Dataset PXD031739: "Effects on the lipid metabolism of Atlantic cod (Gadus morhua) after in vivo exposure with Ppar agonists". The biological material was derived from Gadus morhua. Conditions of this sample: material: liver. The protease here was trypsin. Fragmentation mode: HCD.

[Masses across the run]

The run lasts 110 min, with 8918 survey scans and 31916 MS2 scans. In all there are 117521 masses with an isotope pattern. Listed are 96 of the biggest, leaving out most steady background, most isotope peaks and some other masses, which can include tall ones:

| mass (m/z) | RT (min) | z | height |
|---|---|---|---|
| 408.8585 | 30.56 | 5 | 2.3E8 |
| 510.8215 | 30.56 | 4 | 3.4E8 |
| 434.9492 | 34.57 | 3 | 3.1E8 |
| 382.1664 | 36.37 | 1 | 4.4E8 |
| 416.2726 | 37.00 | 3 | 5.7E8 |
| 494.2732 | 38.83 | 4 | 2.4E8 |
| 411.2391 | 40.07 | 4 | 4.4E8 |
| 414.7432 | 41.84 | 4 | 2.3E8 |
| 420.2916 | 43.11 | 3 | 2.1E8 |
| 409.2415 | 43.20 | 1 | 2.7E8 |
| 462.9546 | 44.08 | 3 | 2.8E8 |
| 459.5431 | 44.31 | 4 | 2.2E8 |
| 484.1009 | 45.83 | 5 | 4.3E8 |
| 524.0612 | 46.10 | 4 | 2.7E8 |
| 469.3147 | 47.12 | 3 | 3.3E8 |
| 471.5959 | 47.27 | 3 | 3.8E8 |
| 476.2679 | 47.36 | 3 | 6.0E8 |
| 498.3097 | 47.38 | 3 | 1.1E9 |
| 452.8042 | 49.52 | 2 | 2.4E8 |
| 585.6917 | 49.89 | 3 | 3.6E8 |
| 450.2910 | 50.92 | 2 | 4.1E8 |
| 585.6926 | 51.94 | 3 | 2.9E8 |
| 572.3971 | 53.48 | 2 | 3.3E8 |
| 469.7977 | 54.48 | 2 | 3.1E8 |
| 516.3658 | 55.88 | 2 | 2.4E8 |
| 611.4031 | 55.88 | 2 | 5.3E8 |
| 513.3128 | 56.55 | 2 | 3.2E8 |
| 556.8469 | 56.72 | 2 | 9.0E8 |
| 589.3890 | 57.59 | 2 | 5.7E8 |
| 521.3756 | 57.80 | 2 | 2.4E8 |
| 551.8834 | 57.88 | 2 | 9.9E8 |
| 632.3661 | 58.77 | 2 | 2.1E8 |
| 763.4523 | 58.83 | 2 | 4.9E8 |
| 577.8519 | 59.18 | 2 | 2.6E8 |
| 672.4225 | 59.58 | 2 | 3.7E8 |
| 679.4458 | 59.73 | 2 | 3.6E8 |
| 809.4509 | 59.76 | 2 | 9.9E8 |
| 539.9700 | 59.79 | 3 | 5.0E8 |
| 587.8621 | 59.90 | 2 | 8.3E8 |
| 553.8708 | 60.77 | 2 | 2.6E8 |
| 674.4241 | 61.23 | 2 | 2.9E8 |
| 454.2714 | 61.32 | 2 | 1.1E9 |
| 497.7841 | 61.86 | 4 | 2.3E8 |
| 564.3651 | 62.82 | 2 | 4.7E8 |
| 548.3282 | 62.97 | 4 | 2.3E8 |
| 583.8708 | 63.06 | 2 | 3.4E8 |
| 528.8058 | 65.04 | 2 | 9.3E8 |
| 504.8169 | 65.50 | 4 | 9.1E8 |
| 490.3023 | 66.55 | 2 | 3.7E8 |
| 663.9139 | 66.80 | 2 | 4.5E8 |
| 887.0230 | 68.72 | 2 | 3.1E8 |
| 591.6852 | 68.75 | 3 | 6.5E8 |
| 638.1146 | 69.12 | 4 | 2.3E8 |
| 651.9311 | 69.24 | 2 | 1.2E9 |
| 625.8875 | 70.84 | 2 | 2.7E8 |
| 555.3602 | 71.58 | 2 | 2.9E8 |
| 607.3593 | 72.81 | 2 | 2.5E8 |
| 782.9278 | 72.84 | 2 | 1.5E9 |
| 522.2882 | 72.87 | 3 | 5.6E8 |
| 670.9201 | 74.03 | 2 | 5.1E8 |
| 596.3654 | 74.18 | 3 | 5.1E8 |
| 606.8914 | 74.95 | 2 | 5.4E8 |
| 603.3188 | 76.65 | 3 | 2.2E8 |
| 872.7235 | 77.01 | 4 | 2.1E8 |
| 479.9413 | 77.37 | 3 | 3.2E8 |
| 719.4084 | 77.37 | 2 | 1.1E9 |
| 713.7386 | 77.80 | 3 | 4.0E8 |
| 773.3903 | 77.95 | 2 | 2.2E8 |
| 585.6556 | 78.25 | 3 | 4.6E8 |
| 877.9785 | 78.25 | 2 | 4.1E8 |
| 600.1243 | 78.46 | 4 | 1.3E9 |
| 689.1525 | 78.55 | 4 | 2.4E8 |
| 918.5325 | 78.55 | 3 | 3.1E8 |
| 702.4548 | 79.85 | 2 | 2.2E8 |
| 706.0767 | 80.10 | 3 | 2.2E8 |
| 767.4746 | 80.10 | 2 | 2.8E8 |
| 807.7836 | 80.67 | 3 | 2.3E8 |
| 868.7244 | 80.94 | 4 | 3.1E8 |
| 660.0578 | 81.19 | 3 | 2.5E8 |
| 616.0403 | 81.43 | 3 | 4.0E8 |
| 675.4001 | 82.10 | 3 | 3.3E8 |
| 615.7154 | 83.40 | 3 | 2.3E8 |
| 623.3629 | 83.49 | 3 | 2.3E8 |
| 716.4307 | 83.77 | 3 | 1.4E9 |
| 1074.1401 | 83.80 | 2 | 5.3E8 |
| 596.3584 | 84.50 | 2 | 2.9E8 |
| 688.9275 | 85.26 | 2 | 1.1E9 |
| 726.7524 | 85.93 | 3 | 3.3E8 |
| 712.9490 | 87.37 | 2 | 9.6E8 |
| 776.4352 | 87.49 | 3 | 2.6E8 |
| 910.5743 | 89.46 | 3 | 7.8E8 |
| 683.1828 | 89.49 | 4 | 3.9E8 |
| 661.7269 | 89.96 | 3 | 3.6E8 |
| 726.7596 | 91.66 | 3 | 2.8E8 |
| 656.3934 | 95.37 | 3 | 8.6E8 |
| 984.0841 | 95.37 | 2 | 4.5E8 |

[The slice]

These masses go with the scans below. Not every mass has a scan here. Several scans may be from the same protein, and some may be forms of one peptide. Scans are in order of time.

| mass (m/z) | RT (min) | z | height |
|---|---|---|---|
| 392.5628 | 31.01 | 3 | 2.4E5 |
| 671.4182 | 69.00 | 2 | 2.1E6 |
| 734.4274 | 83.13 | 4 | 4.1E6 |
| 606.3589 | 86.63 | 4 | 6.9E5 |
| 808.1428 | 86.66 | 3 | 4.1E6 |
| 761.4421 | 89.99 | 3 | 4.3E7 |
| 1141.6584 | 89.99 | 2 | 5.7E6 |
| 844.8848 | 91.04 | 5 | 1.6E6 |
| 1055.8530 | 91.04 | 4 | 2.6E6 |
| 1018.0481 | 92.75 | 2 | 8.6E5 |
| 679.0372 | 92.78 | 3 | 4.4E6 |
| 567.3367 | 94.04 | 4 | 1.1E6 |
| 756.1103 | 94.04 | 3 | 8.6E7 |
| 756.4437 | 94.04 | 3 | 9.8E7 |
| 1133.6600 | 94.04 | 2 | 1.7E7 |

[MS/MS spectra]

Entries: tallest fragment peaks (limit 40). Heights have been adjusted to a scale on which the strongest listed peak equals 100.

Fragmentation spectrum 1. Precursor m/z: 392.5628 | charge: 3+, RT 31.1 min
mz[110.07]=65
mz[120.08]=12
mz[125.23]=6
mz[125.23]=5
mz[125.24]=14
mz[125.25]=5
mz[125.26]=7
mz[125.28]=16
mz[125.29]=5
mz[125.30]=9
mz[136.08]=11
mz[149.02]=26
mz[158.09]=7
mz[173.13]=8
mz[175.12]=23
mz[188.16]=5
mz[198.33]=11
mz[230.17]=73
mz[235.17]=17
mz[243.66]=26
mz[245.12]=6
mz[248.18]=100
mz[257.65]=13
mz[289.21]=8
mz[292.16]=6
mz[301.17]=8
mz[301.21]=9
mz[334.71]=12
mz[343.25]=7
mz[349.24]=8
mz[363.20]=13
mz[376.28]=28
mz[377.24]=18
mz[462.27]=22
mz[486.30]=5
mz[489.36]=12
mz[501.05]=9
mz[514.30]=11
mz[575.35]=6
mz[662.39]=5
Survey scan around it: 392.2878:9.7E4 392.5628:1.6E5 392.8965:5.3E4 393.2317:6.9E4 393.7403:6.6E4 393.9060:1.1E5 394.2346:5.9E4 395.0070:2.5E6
Suggested sequence: [+229.1629]-FHSLVTSR (99%)
Source protein: Target of myb1 like 2 membrane trafficking protein (TOM1L2, A0A8C4ZX79)
Fragment annotation: {"y1+": 175.12, "y3+": 363.20, "y4+": 462.27, "y5+": 575.35, "y6+": 662.39, "b1+": 377.24, "b2+": 514.30, "b2++": 257.65, "b3++": 301.17, "y1-NH3+": 158.09, "y2-NH3+": 245.12, "b3-H2O++": 292.16, "a1+": 349.24, "a2+": 486.30, "immonium H": 110.07, "immonium F": 120.08, "tag ion": 230.17}

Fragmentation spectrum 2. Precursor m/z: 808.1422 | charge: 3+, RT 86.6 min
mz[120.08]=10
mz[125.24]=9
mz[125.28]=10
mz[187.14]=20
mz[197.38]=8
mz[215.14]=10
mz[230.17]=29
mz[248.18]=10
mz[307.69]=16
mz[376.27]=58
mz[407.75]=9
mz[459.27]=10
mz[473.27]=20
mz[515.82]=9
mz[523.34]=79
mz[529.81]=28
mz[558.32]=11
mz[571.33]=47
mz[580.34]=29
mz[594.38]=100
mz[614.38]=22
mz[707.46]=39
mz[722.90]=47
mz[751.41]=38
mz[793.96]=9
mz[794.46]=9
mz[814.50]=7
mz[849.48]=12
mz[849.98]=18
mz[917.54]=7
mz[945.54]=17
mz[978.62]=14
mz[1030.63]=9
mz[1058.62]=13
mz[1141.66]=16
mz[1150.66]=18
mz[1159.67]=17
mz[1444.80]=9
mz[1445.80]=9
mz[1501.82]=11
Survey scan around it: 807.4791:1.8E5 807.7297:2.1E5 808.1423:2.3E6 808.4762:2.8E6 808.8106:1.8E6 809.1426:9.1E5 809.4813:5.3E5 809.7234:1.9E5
Suggested sequence: [+229.1629]-RIDLSMLTIGDGLTLAFK[+229.1629] (99%)
Source protein: Catechol-O-methyltransferase domain containing 1 (COMTD1, A0A8C4ZGN4)
Fragment annotation: {"y1+": 376.27, "y2+": 523.34, "y3+": 594.38, "y4+": 707.46, "y7+": 978.62, "y9+": 1150.66, "b3+": 614.38, "b3++": 307.69, "b5+": 814.50, "b5++": 407.75, "b6+": 945.54, "b6++": 473.27, "b7+": 1058.62, "b7++": 529.81, "b8+": 1159.67, "b8++": 580.34, "b11+": 1444.80, "b11++": 722.90, "b12+": 1501.82, "b12++": 751.41, "b8-H2O+": 1141.66, "b8-H2O++": 571.33, "b14-H2O++": 849.48, "a6+": 917.54, "a7+": 1030.63, "internal LT-CO": 187.14, "internal LT": 215.14, "immonium F": 120.08, "tag ion": 230.17, "b14-H2O++ isotope": 849.98, "b11+ isotope": 1445.80}

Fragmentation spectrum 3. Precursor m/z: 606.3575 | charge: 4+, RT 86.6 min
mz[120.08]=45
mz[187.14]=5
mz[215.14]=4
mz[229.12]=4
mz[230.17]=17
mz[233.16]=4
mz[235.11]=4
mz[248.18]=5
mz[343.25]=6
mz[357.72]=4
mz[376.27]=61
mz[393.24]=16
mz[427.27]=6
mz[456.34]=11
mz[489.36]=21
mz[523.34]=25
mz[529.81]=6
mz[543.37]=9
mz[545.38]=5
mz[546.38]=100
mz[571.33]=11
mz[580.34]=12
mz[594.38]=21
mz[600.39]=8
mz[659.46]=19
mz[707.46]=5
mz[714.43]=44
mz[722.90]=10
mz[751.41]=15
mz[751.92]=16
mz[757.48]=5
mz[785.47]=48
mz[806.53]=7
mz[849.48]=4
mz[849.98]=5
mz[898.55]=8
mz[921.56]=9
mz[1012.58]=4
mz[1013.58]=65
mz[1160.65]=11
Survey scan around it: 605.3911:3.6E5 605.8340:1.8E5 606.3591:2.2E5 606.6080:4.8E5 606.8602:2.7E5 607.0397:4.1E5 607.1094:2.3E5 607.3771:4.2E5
Same neutral mass as scan 2, at another charge and at about the same time. The peaks in common include that scan's b7++, b8++, b11++, b12++, y1+, y2+, y3+ and y4+.
Suggested sequence: [+229.1629]-RIDLSMLTIGDGLTLAFK[+229.1629] (90%)
Source protein: Catechol-O-methyltransferase domain containing 1 (COMTD1, A0A8C4ZGN4)
Fragment annotation: {"y1+": 376.27, "y2+": 523.34, "y3+": 594.38, "y4+": 707.46, "b7++": 529.81, "b8++": 580.34, "b11++": 722.90, "b12++": 751.41, "b8-H2O++": 571.33, "b14-H2O++": 849.48, "immonium F": 120.08, "tag ion": 230.17, "b12++ isotope": 751.92, "b14-H2O++ isotope": 849.98}

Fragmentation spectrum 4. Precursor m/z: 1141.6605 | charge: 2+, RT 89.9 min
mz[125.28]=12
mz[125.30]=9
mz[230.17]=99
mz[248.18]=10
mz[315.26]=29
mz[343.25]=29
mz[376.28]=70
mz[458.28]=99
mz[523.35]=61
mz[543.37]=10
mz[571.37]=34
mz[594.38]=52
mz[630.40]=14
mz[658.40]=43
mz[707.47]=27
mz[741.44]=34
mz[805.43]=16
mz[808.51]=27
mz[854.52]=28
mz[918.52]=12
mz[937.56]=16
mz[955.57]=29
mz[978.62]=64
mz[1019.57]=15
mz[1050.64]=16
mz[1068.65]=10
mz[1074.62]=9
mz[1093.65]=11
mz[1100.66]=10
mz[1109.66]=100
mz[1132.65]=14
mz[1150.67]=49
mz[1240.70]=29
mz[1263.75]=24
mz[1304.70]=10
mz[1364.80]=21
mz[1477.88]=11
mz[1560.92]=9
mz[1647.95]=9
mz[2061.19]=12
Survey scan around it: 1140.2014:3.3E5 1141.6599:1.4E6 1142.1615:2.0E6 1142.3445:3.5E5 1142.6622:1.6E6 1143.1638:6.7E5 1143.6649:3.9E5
Compared with scan 3, this peptide measures about 140.09 Da lighter. Shared peaks include that scan's y1+, y2+, y3+ and y4+.
Suggested sequence: [+229.1629]-IDLSM[+15.9949]LTIGDGLTLAFK[+229.1629] (99%)
Source protein: Catechol-O-methyltransferase domain containing 1 (COMTD1, A0A8C4ZGN4)
Fragment annotation: {"y1+": 376.28, "y2+": 523.35, "y3+": 594.38, "y4+": 707.47, "y5+": 808.51, "y7+": 978.62, "y8+": 1093.65, "y9+": 1150.67, "y10+": 1263.75, "y11+": 1364.80, "y12+": 1477.88, "b1+": 343.25, "b2+": 458.28, "b3+": 571.37, "b4+": 658.40, "b5+": 805.43, "b6+": 918.52, "b7+": 1019.57, "b8+": 1132.65, "b10+": 1304.70, "y13-CH4SO+": 1560.92, "y14-CH4SO+": 1647.95, "b5-CH4SO+": 741.44, "b6-CH4SO+": 854.52, "b7-CH4SO+": 955.57, "b8-CH4SO+": 1068.65, "b10-CH4SO+": 1240.70, "a1+": 315.26, "a3+": 543.37, "a4+": 630.40, "parent-CH4SO++": 1109.66, "tag ion": 230.17}

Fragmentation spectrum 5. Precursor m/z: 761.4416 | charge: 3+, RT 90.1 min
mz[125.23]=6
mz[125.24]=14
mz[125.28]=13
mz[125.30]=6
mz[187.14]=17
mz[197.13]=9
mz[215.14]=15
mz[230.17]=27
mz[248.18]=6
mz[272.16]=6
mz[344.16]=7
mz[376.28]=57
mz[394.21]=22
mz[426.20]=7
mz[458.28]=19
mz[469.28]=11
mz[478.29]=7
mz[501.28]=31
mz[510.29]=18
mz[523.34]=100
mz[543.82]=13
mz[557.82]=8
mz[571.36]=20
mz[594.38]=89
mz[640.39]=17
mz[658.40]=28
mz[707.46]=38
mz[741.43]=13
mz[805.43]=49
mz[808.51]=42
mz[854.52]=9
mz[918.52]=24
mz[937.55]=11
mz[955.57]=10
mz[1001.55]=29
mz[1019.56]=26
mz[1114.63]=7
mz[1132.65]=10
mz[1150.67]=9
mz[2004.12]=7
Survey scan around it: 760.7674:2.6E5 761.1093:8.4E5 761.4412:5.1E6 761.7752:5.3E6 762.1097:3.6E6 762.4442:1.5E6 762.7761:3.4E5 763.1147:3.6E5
Same neutral mass as scan 4, at another charge and at about the same time. Recurring here: scan 4's b7+, b8+, y1+, y2+, y3+, y4+, y5+ and y9+.
Suggested sequence: [+229.1629]-IDLSM[+15.9949]LTIGDGLTLAFK[+229.1629] (99%)
Source protein: Catechol-O-methyltransferase domain containing 1 (COMTD1, A0A8C4ZGN4)
Fragment annotation: {"y1+": 376.28, "y2+": 523.34, "y3+": 594.38, "y4+": 707.46, "y5+": 808.51, "y9+": 1150.67, "b2+": 458.28, "b3+": 571.36, "b4+": 658.40, "b5+": 805.43, "b6+": 918.52, "b7+": 1019.56, "b8+": 1132.65, "b4-H2O+": 640.39, "b5-CH4SO+": 741.43, "b6-CH4SO+": 854.52, "b7-CH4SO+": 955.57, "b7-H2O+": 1001.55, "b8-H2O+": 1114.63, "internal LT-CO": 187.14, "internal LT-H2O": 197.13, "internal LT": 215.14, "internal TIG": 272.16, "tag ion": 230.17}

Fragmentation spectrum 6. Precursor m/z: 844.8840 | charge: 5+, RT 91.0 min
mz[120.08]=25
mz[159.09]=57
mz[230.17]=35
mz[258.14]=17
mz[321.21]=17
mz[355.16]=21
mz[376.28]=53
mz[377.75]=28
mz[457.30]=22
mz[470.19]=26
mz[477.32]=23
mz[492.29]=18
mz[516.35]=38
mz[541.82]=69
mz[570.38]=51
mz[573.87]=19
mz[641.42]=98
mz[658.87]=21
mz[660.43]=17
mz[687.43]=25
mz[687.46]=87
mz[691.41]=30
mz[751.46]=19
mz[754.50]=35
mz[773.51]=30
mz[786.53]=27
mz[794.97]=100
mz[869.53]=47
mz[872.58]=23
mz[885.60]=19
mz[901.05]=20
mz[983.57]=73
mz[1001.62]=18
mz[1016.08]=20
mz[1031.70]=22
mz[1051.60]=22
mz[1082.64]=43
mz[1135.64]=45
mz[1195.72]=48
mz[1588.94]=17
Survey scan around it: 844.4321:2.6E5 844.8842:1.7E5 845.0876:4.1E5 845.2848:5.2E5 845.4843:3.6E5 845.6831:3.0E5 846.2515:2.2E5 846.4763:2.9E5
Suggested sequence: [+229.1629]-GGIIAIDNVLWSGLVVNPAADDLVSQNLDALNK[+229.1629]K[+229.1629] (99%)
Source protein: Catechol-O-methyltransferase domain containing 1 (COMTD1, A0A8C4ZGN4)
Fragment annotation: {"y1+": 376.28, "y5+": 1031.70, "y5++": 516.35, "y6++": 573.87, "y8++": 687.43, "y9++": 751.46, "y10+": 1588.94, "y10++": 794.97, "y12++": 901.05, "y14++": 1016.08, "y15++": 1051.60, "y17++": 1135.64, "b3+": 457.30, "b4+": 570.38, "b5+": 641.42, "b6+": 754.50, "b7+": 869.53, "b8+": 983.57, "b9+": 1082.64, "b10+": 1195.72, "internal SGL": 258.14, "internal PAAD": 355.16, "internal PAADD": 470.19, "immonium W": 159.09, "tag ion": 230.17}

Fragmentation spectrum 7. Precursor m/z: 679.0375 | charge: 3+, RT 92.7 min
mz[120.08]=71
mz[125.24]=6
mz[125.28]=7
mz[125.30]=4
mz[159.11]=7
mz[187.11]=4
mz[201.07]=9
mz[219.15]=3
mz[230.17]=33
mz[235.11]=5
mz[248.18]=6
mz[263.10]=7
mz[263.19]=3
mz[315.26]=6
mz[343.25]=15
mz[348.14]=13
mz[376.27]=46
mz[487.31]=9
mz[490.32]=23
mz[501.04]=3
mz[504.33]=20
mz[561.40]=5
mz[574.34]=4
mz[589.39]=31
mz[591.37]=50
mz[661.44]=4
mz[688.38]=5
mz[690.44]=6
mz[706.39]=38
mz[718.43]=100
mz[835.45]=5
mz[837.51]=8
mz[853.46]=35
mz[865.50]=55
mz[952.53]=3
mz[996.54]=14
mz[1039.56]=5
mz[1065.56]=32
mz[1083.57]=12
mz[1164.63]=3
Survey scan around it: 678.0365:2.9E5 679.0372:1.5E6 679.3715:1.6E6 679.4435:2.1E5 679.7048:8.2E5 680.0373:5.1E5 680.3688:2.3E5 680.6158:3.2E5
Suggested sequence: [+229.1629]-IFVEFMSVFDSQK[+229.1629] (99%)
Source protein: Splicing factor U2AF subunit (A0A8C4Z0L9)
Fragment annotation: {"y1+": 376.27, "y2+": 504.33, "y3+": 591.37, "y4+": 706.39, "y5+": 853.46, "y6+": 952.53, "y7+": 1039.56, "b1+": 343.25, "b2+": 490.32, "b3+": 589.39, "b4+": 718.43, "b5+": 865.50, "b6+": 996.54, "b7+": 1083.57, "y2-NH3+": 487.31, "y3-NH3+": 574.34, "y4-H2O+": 688.38, "y5-H2O+": 835.45, "b7-H2O+": 1065.56, "b8-H2O+": 1164.63, "a1+": 315.26, "a3+": 561.40, "a4+": 690.44, "a5+": 837.51, "internal SV-CO": 159.11, "internal SV": 187.11, "internal FD-CO": 235.11, "internal FD": 263.10, "immonium F": 120.08, "tag ion": 230.17}

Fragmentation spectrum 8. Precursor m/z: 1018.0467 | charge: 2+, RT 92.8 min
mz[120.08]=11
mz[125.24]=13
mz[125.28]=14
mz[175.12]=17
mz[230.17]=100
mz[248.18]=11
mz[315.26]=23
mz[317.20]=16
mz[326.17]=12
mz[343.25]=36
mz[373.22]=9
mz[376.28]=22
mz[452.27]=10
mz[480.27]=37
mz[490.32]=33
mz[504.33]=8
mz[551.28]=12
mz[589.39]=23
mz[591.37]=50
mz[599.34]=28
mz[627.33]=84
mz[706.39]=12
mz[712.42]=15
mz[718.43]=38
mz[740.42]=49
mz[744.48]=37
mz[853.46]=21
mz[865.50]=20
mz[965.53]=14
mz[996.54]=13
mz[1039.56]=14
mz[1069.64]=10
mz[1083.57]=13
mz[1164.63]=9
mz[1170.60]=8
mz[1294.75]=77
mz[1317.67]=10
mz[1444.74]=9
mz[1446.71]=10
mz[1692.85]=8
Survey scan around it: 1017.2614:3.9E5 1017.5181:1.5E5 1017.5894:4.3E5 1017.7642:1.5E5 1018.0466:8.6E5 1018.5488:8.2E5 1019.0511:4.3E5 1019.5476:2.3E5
Same neutral mass as scan 7, at another charge and at about the same time. The peaks in common include scan 7's b6+, b7+, y1+, y2+, y3+, y4+, y5+ and y7+.
Suggested sequence: [+229.1629]-IFVEFMSVFDSQK[+229.1629] (90%)
Source protein: Splicing factor U2AF subunit (A0A8C4Z0L9)
Fragment annotation: {"y1+": 376.28, "y2+": 504.33, "y3+": 591.37, "y4+": 706.39, "y5+": 853.46, "y7+": 1039.56, "y8+": 1170.60, "y9+": 1317.67, "y10+": 1446.71, "y12+": 1692.85, "b1+": 343.25, "b2+": 490.32, "b3+": 589.39, "b4+": 718.43, "b5+": 865.50, "b6+": 996.54, "b7+": 1083.57, "b10+": 1444.74, "b8-H2O+": 1164.63, "a1+": 315.26, "immonium F": 120.08, "tag ion": 230.17}
Likely also present: [+229.1629]-SYFIPGAPLDIMVLLR (2+, m/z 1017.59): y1+ 175.12, b2+ 480.27, b3+ 627.33, b4+ 740.42, y6+ 744.48, b7+ 965.53, y9+ 1069.64, y12+ 1294.75

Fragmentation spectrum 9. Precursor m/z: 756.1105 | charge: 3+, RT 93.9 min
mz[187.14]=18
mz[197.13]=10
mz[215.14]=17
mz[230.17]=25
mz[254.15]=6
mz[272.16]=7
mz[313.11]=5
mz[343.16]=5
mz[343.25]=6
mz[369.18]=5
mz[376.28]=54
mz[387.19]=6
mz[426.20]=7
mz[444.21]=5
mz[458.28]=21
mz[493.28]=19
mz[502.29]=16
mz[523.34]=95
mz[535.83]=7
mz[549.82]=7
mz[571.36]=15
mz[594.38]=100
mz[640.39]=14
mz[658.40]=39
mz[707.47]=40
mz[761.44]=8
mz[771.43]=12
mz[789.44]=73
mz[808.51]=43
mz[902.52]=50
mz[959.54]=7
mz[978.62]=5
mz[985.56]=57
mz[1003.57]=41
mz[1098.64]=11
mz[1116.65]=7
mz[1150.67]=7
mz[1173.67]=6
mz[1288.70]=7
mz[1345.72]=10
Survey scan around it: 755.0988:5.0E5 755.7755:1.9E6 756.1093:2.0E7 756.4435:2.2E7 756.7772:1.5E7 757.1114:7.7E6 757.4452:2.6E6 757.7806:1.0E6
Against scan 5, this peptide measures about 15.99 Da lighter. The peaks in common include that scan's b3+, b4+, y1+, y2+, y3+, y4+, y5+ and y9+. Moved by the same mass: scan 5's b5+ to 789.44, b6+ to 902.52, b7+ to 1003.57, b8+ to 1116.65.
Suggested sequence: [+229.1629]-IDLSMLTIGDGLTLAFK[+229.1629] (99%)
Source protein: Catechol-O-methyltransferase domain containing 1 (COMTD1, A0A8C4ZGN4)
Fragment annotation: {"y1+": 376.28, "y2+": 523.34, "y3+": 594.38, "y4+": 707.47, "y5+": 808.51, "y7+": 978.62, "y9+": 1150.67, "b1+": 343.25, "b2+": 458.28, "b3+": 571.36, "b4+": 658.40, "b5+": 789.44, "b6+": 902.52, "b7+": 1003.57, "b8+": 1116.65, "b9+": 1173.67, "b10+": 1288.70, "b11+": 1345.72, "b4-H2O+": 640.39, "b5-H2O+": 771.43, "b7-H2O+": 985.56, "b8-H2O+": 1098.64, "a5+": 761.44, "internal LT-CO": 187.14, "internal LT-H2O": 197.13, "internal LT": 215.14, "internal TIG-H2O": 254.15, "internal TIG": 272.16, "internal IGDG": 343.16, "internal TIGD": 387.19, "tag ion": 230.17}

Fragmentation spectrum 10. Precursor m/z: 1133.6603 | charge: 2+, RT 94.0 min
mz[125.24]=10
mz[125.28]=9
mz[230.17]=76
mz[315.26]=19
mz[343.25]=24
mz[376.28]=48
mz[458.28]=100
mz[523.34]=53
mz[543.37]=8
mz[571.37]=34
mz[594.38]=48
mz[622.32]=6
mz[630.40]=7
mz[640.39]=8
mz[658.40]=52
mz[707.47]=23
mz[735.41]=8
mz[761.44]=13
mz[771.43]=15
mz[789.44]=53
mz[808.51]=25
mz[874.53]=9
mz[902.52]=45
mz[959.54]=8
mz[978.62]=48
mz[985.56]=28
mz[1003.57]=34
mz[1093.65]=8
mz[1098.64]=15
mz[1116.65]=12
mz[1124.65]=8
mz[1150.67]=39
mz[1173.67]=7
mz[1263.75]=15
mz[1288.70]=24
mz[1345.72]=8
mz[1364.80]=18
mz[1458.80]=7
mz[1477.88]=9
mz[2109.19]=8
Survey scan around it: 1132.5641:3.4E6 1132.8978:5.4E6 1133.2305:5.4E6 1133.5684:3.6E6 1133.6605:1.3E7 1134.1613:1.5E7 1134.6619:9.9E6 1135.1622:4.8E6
Same neutral mass as scan 9, in a different charge state and at about the same time. The peaks in common include scan 9's b11+, y1+, y2+, y3+, y4+, y5+, y7+ and y9+.
Suggested sequence: [+229.1629]-IDLSMLTIGDGLTLAFK[+229.1629] (99%)
Source protein: Catechol-O-methyltransferase domain containing 1 (COMTD1, A0A8C4ZGN4)
Fragment annotation: {"y1+": 376.28, "y2+": 523.34, "y3+": 594.38, "y4+": 707.47, "y5+": 808.51, "y7+": 978.62, "y8+": 1093.65, "y9+": 1150.67, "y10+": 1263.75, "y11+": 1364.80, "y12+": 1477.88, "b1+": 343.25, "b2+": 458.28, "b3+": 571.37, "b4+": 658.40, "b5+": 789.44, "b6+": 902.52, "b7+": 1003.57, "b8+": 1116.65, "b9+": 1173.67, "b10+": 1288.70, "b11+": 1345.72, "b12+": 1458.80, "b4-H2O+": 640.39, "b5-H2O+": 771.43, "b7-H2O+": 985.56, "b8-H2O+": 1098.64, "a1+": 315.26, "a3+": 543.37, "a4+": 630.40, "a5+": 761.44, "a6+": 874.53, "parent-H2O++": 1124.65, "tag ion": 230.17}

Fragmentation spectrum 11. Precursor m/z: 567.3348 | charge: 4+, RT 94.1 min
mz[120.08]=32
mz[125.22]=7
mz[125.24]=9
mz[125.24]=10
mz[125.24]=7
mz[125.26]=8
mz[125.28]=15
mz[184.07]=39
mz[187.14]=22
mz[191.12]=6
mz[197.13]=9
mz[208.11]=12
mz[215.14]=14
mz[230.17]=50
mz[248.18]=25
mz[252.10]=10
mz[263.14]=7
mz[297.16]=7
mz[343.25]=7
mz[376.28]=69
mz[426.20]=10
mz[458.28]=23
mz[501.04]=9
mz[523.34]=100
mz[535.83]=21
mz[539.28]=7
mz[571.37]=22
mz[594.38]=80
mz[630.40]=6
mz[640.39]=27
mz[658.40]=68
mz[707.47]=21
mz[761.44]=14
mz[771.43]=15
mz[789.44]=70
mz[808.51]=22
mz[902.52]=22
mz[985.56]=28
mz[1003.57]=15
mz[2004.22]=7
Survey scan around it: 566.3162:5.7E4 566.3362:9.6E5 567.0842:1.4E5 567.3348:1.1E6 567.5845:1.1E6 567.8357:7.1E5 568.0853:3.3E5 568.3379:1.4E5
Same neutral mass as scan 9, at another charge and at about the same time. Shared peaks include that scan's b5+, b6+, b7+, y1+, y2+, y3+, y4+ and y5+.
Suggested sequence: [+229.1629]-IDLSMLTIGDGLTLAFK[+229.1629] (99%)
Source protein: Catechol-O-methyltransferase domain containing 1 (COMTD1, A0A8C4ZGN4)
Fragment annotation: {"y1+": 376.28, "y2+": 523.34, "y3+": 594.38, "y4+": 707.47, "y5+": 808.51, "b1+": 343.25, "b2+": 458.28, "b3+": 571.37, "b4+": 658.40, "b5+": 789.44, "b6+": 902.52, "b7+": 1003.57, "b4-H2O+": 640.39, "b5-H2O+": 771.43, "b7-H2O+": 985.56, "a4+": 630.40, "a5+": 761.44, "internal LT-CO": 187.14, "internal LT-H2O": 197.13, "internal LT": 215.14, "immonium F": 120.08, "tag ion": 230.17}

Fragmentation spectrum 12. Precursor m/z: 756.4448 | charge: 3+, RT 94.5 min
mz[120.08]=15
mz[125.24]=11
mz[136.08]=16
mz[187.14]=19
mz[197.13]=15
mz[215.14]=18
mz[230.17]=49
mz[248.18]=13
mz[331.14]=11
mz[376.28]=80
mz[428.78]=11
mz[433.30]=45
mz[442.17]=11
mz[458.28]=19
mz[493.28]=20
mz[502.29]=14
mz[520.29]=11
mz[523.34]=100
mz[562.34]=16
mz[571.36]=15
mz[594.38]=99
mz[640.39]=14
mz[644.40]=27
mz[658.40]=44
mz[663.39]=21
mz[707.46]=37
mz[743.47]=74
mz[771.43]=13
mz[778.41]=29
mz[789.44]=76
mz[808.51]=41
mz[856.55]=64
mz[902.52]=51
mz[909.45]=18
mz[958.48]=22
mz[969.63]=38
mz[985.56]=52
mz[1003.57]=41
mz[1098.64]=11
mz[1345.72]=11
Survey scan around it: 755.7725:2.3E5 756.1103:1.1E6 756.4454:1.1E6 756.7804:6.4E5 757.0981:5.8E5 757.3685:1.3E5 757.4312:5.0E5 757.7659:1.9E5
Suggested sequence: [+229.1629]-IDLSMLTIGDGLTLAFK[+229.1629] selected as M+1 (99%)
Source protein: Catechol-O-methyltransferase domain containing 1 (COMTD1, A0A8C4ZGN4)
Fragment annotation: {"y1+": 376.28, "y2+": 523.34, "y3+": 594.38, "y4+": 707.46, "y5+": 808.51, "b2+": 458.28, "b3+": 571.36, "b4+": 658.40, "b5+": 789.44, "b6+": 902.52, "b7+": 1003.57, "b11+": 1345.72, "b4-H2O+": 640.39, "b5-H2O+": 771.43, "b7-H2O+": 985.56, "b8-H2O+": 1098.64, "internal LT-CO": 187.14, "internal LT-H2O": 197.13, "internal LT": 215.14, "immonium F": 120.08, "tag ion": 230.17}

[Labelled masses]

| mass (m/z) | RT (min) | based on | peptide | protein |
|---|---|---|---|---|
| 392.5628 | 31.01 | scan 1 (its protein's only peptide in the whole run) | [+229.1629]-FHSLVTSR | TOM1L2 (rests on one peptide) |
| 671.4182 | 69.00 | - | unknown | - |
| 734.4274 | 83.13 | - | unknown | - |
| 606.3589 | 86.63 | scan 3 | [+229.1629]-RIDLSMLTIGDGLTLAFK[+229.1629] | COMTD1 |
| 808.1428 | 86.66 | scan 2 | [+229.1629]-RIDLSMLTIGDGLTLAFK[+229.1629] | COMTD1 |
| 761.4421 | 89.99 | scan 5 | [+229.1629]-IDLSM[+15.9949]LTIGDGLTLAFK[+229.1629] | COMTD1 |
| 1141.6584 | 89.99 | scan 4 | [+229.1629]-IDLSM[+15.9949]LTIGDGLTLAFK[+229.1629] | COMTD1 |
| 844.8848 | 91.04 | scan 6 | [+229.1629]-GGIIAIDNVLWSGLVVNPAADDLVSQNLDALNK[+229.1629]K[+229.1629] | COMTD1 |
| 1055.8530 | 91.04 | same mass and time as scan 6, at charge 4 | [+229.1629]-GGIIAIDNVLWSGLVVNPAADDLVSQNLDALNK[+229.1629]K[+229.1629] | COMTD1 |
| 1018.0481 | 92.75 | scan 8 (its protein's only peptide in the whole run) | [+229.1629]-IFVEFMSVFDSQK[+229.1629] | Splicing factor U2AF subunit (A0A8C4Z0L9) (rests on one peptide) |
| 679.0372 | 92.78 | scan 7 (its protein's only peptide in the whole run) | [+229.1629]-IFVEFMSVFDSQK[+229.1629] | Splicing factor U2AF subunit (A0A8C4Z0L9) (rests on one peptide) |
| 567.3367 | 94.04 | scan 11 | [+229.1629]-IDLSMLTIGDGLTLAFK[+229.1629] | COMTD1 |
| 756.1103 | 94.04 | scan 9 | [+229.1629]-IDLSMLTIGDGLTLAFK[+229.1629] | COMTD1 |
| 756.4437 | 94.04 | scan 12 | [+229.1629]-IDLSMLTIGDGLTLAFK[+229.1629] selected as M+1 | COMTD1 |
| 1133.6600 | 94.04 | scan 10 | [+229.1629]-IDLSMLTIGDGLTLAFK[+229.1629] | COMTD1 |

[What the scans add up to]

- Scans 2, 3, 4, 5, 6, 9, 10, 11 and 12: 3 peptides of Catechol-O-methyltransferase domain containing 1 (COMTD1, A0A8C4ZGN4). These scans cover residues 190-223 and 229-246 of its 247 residues.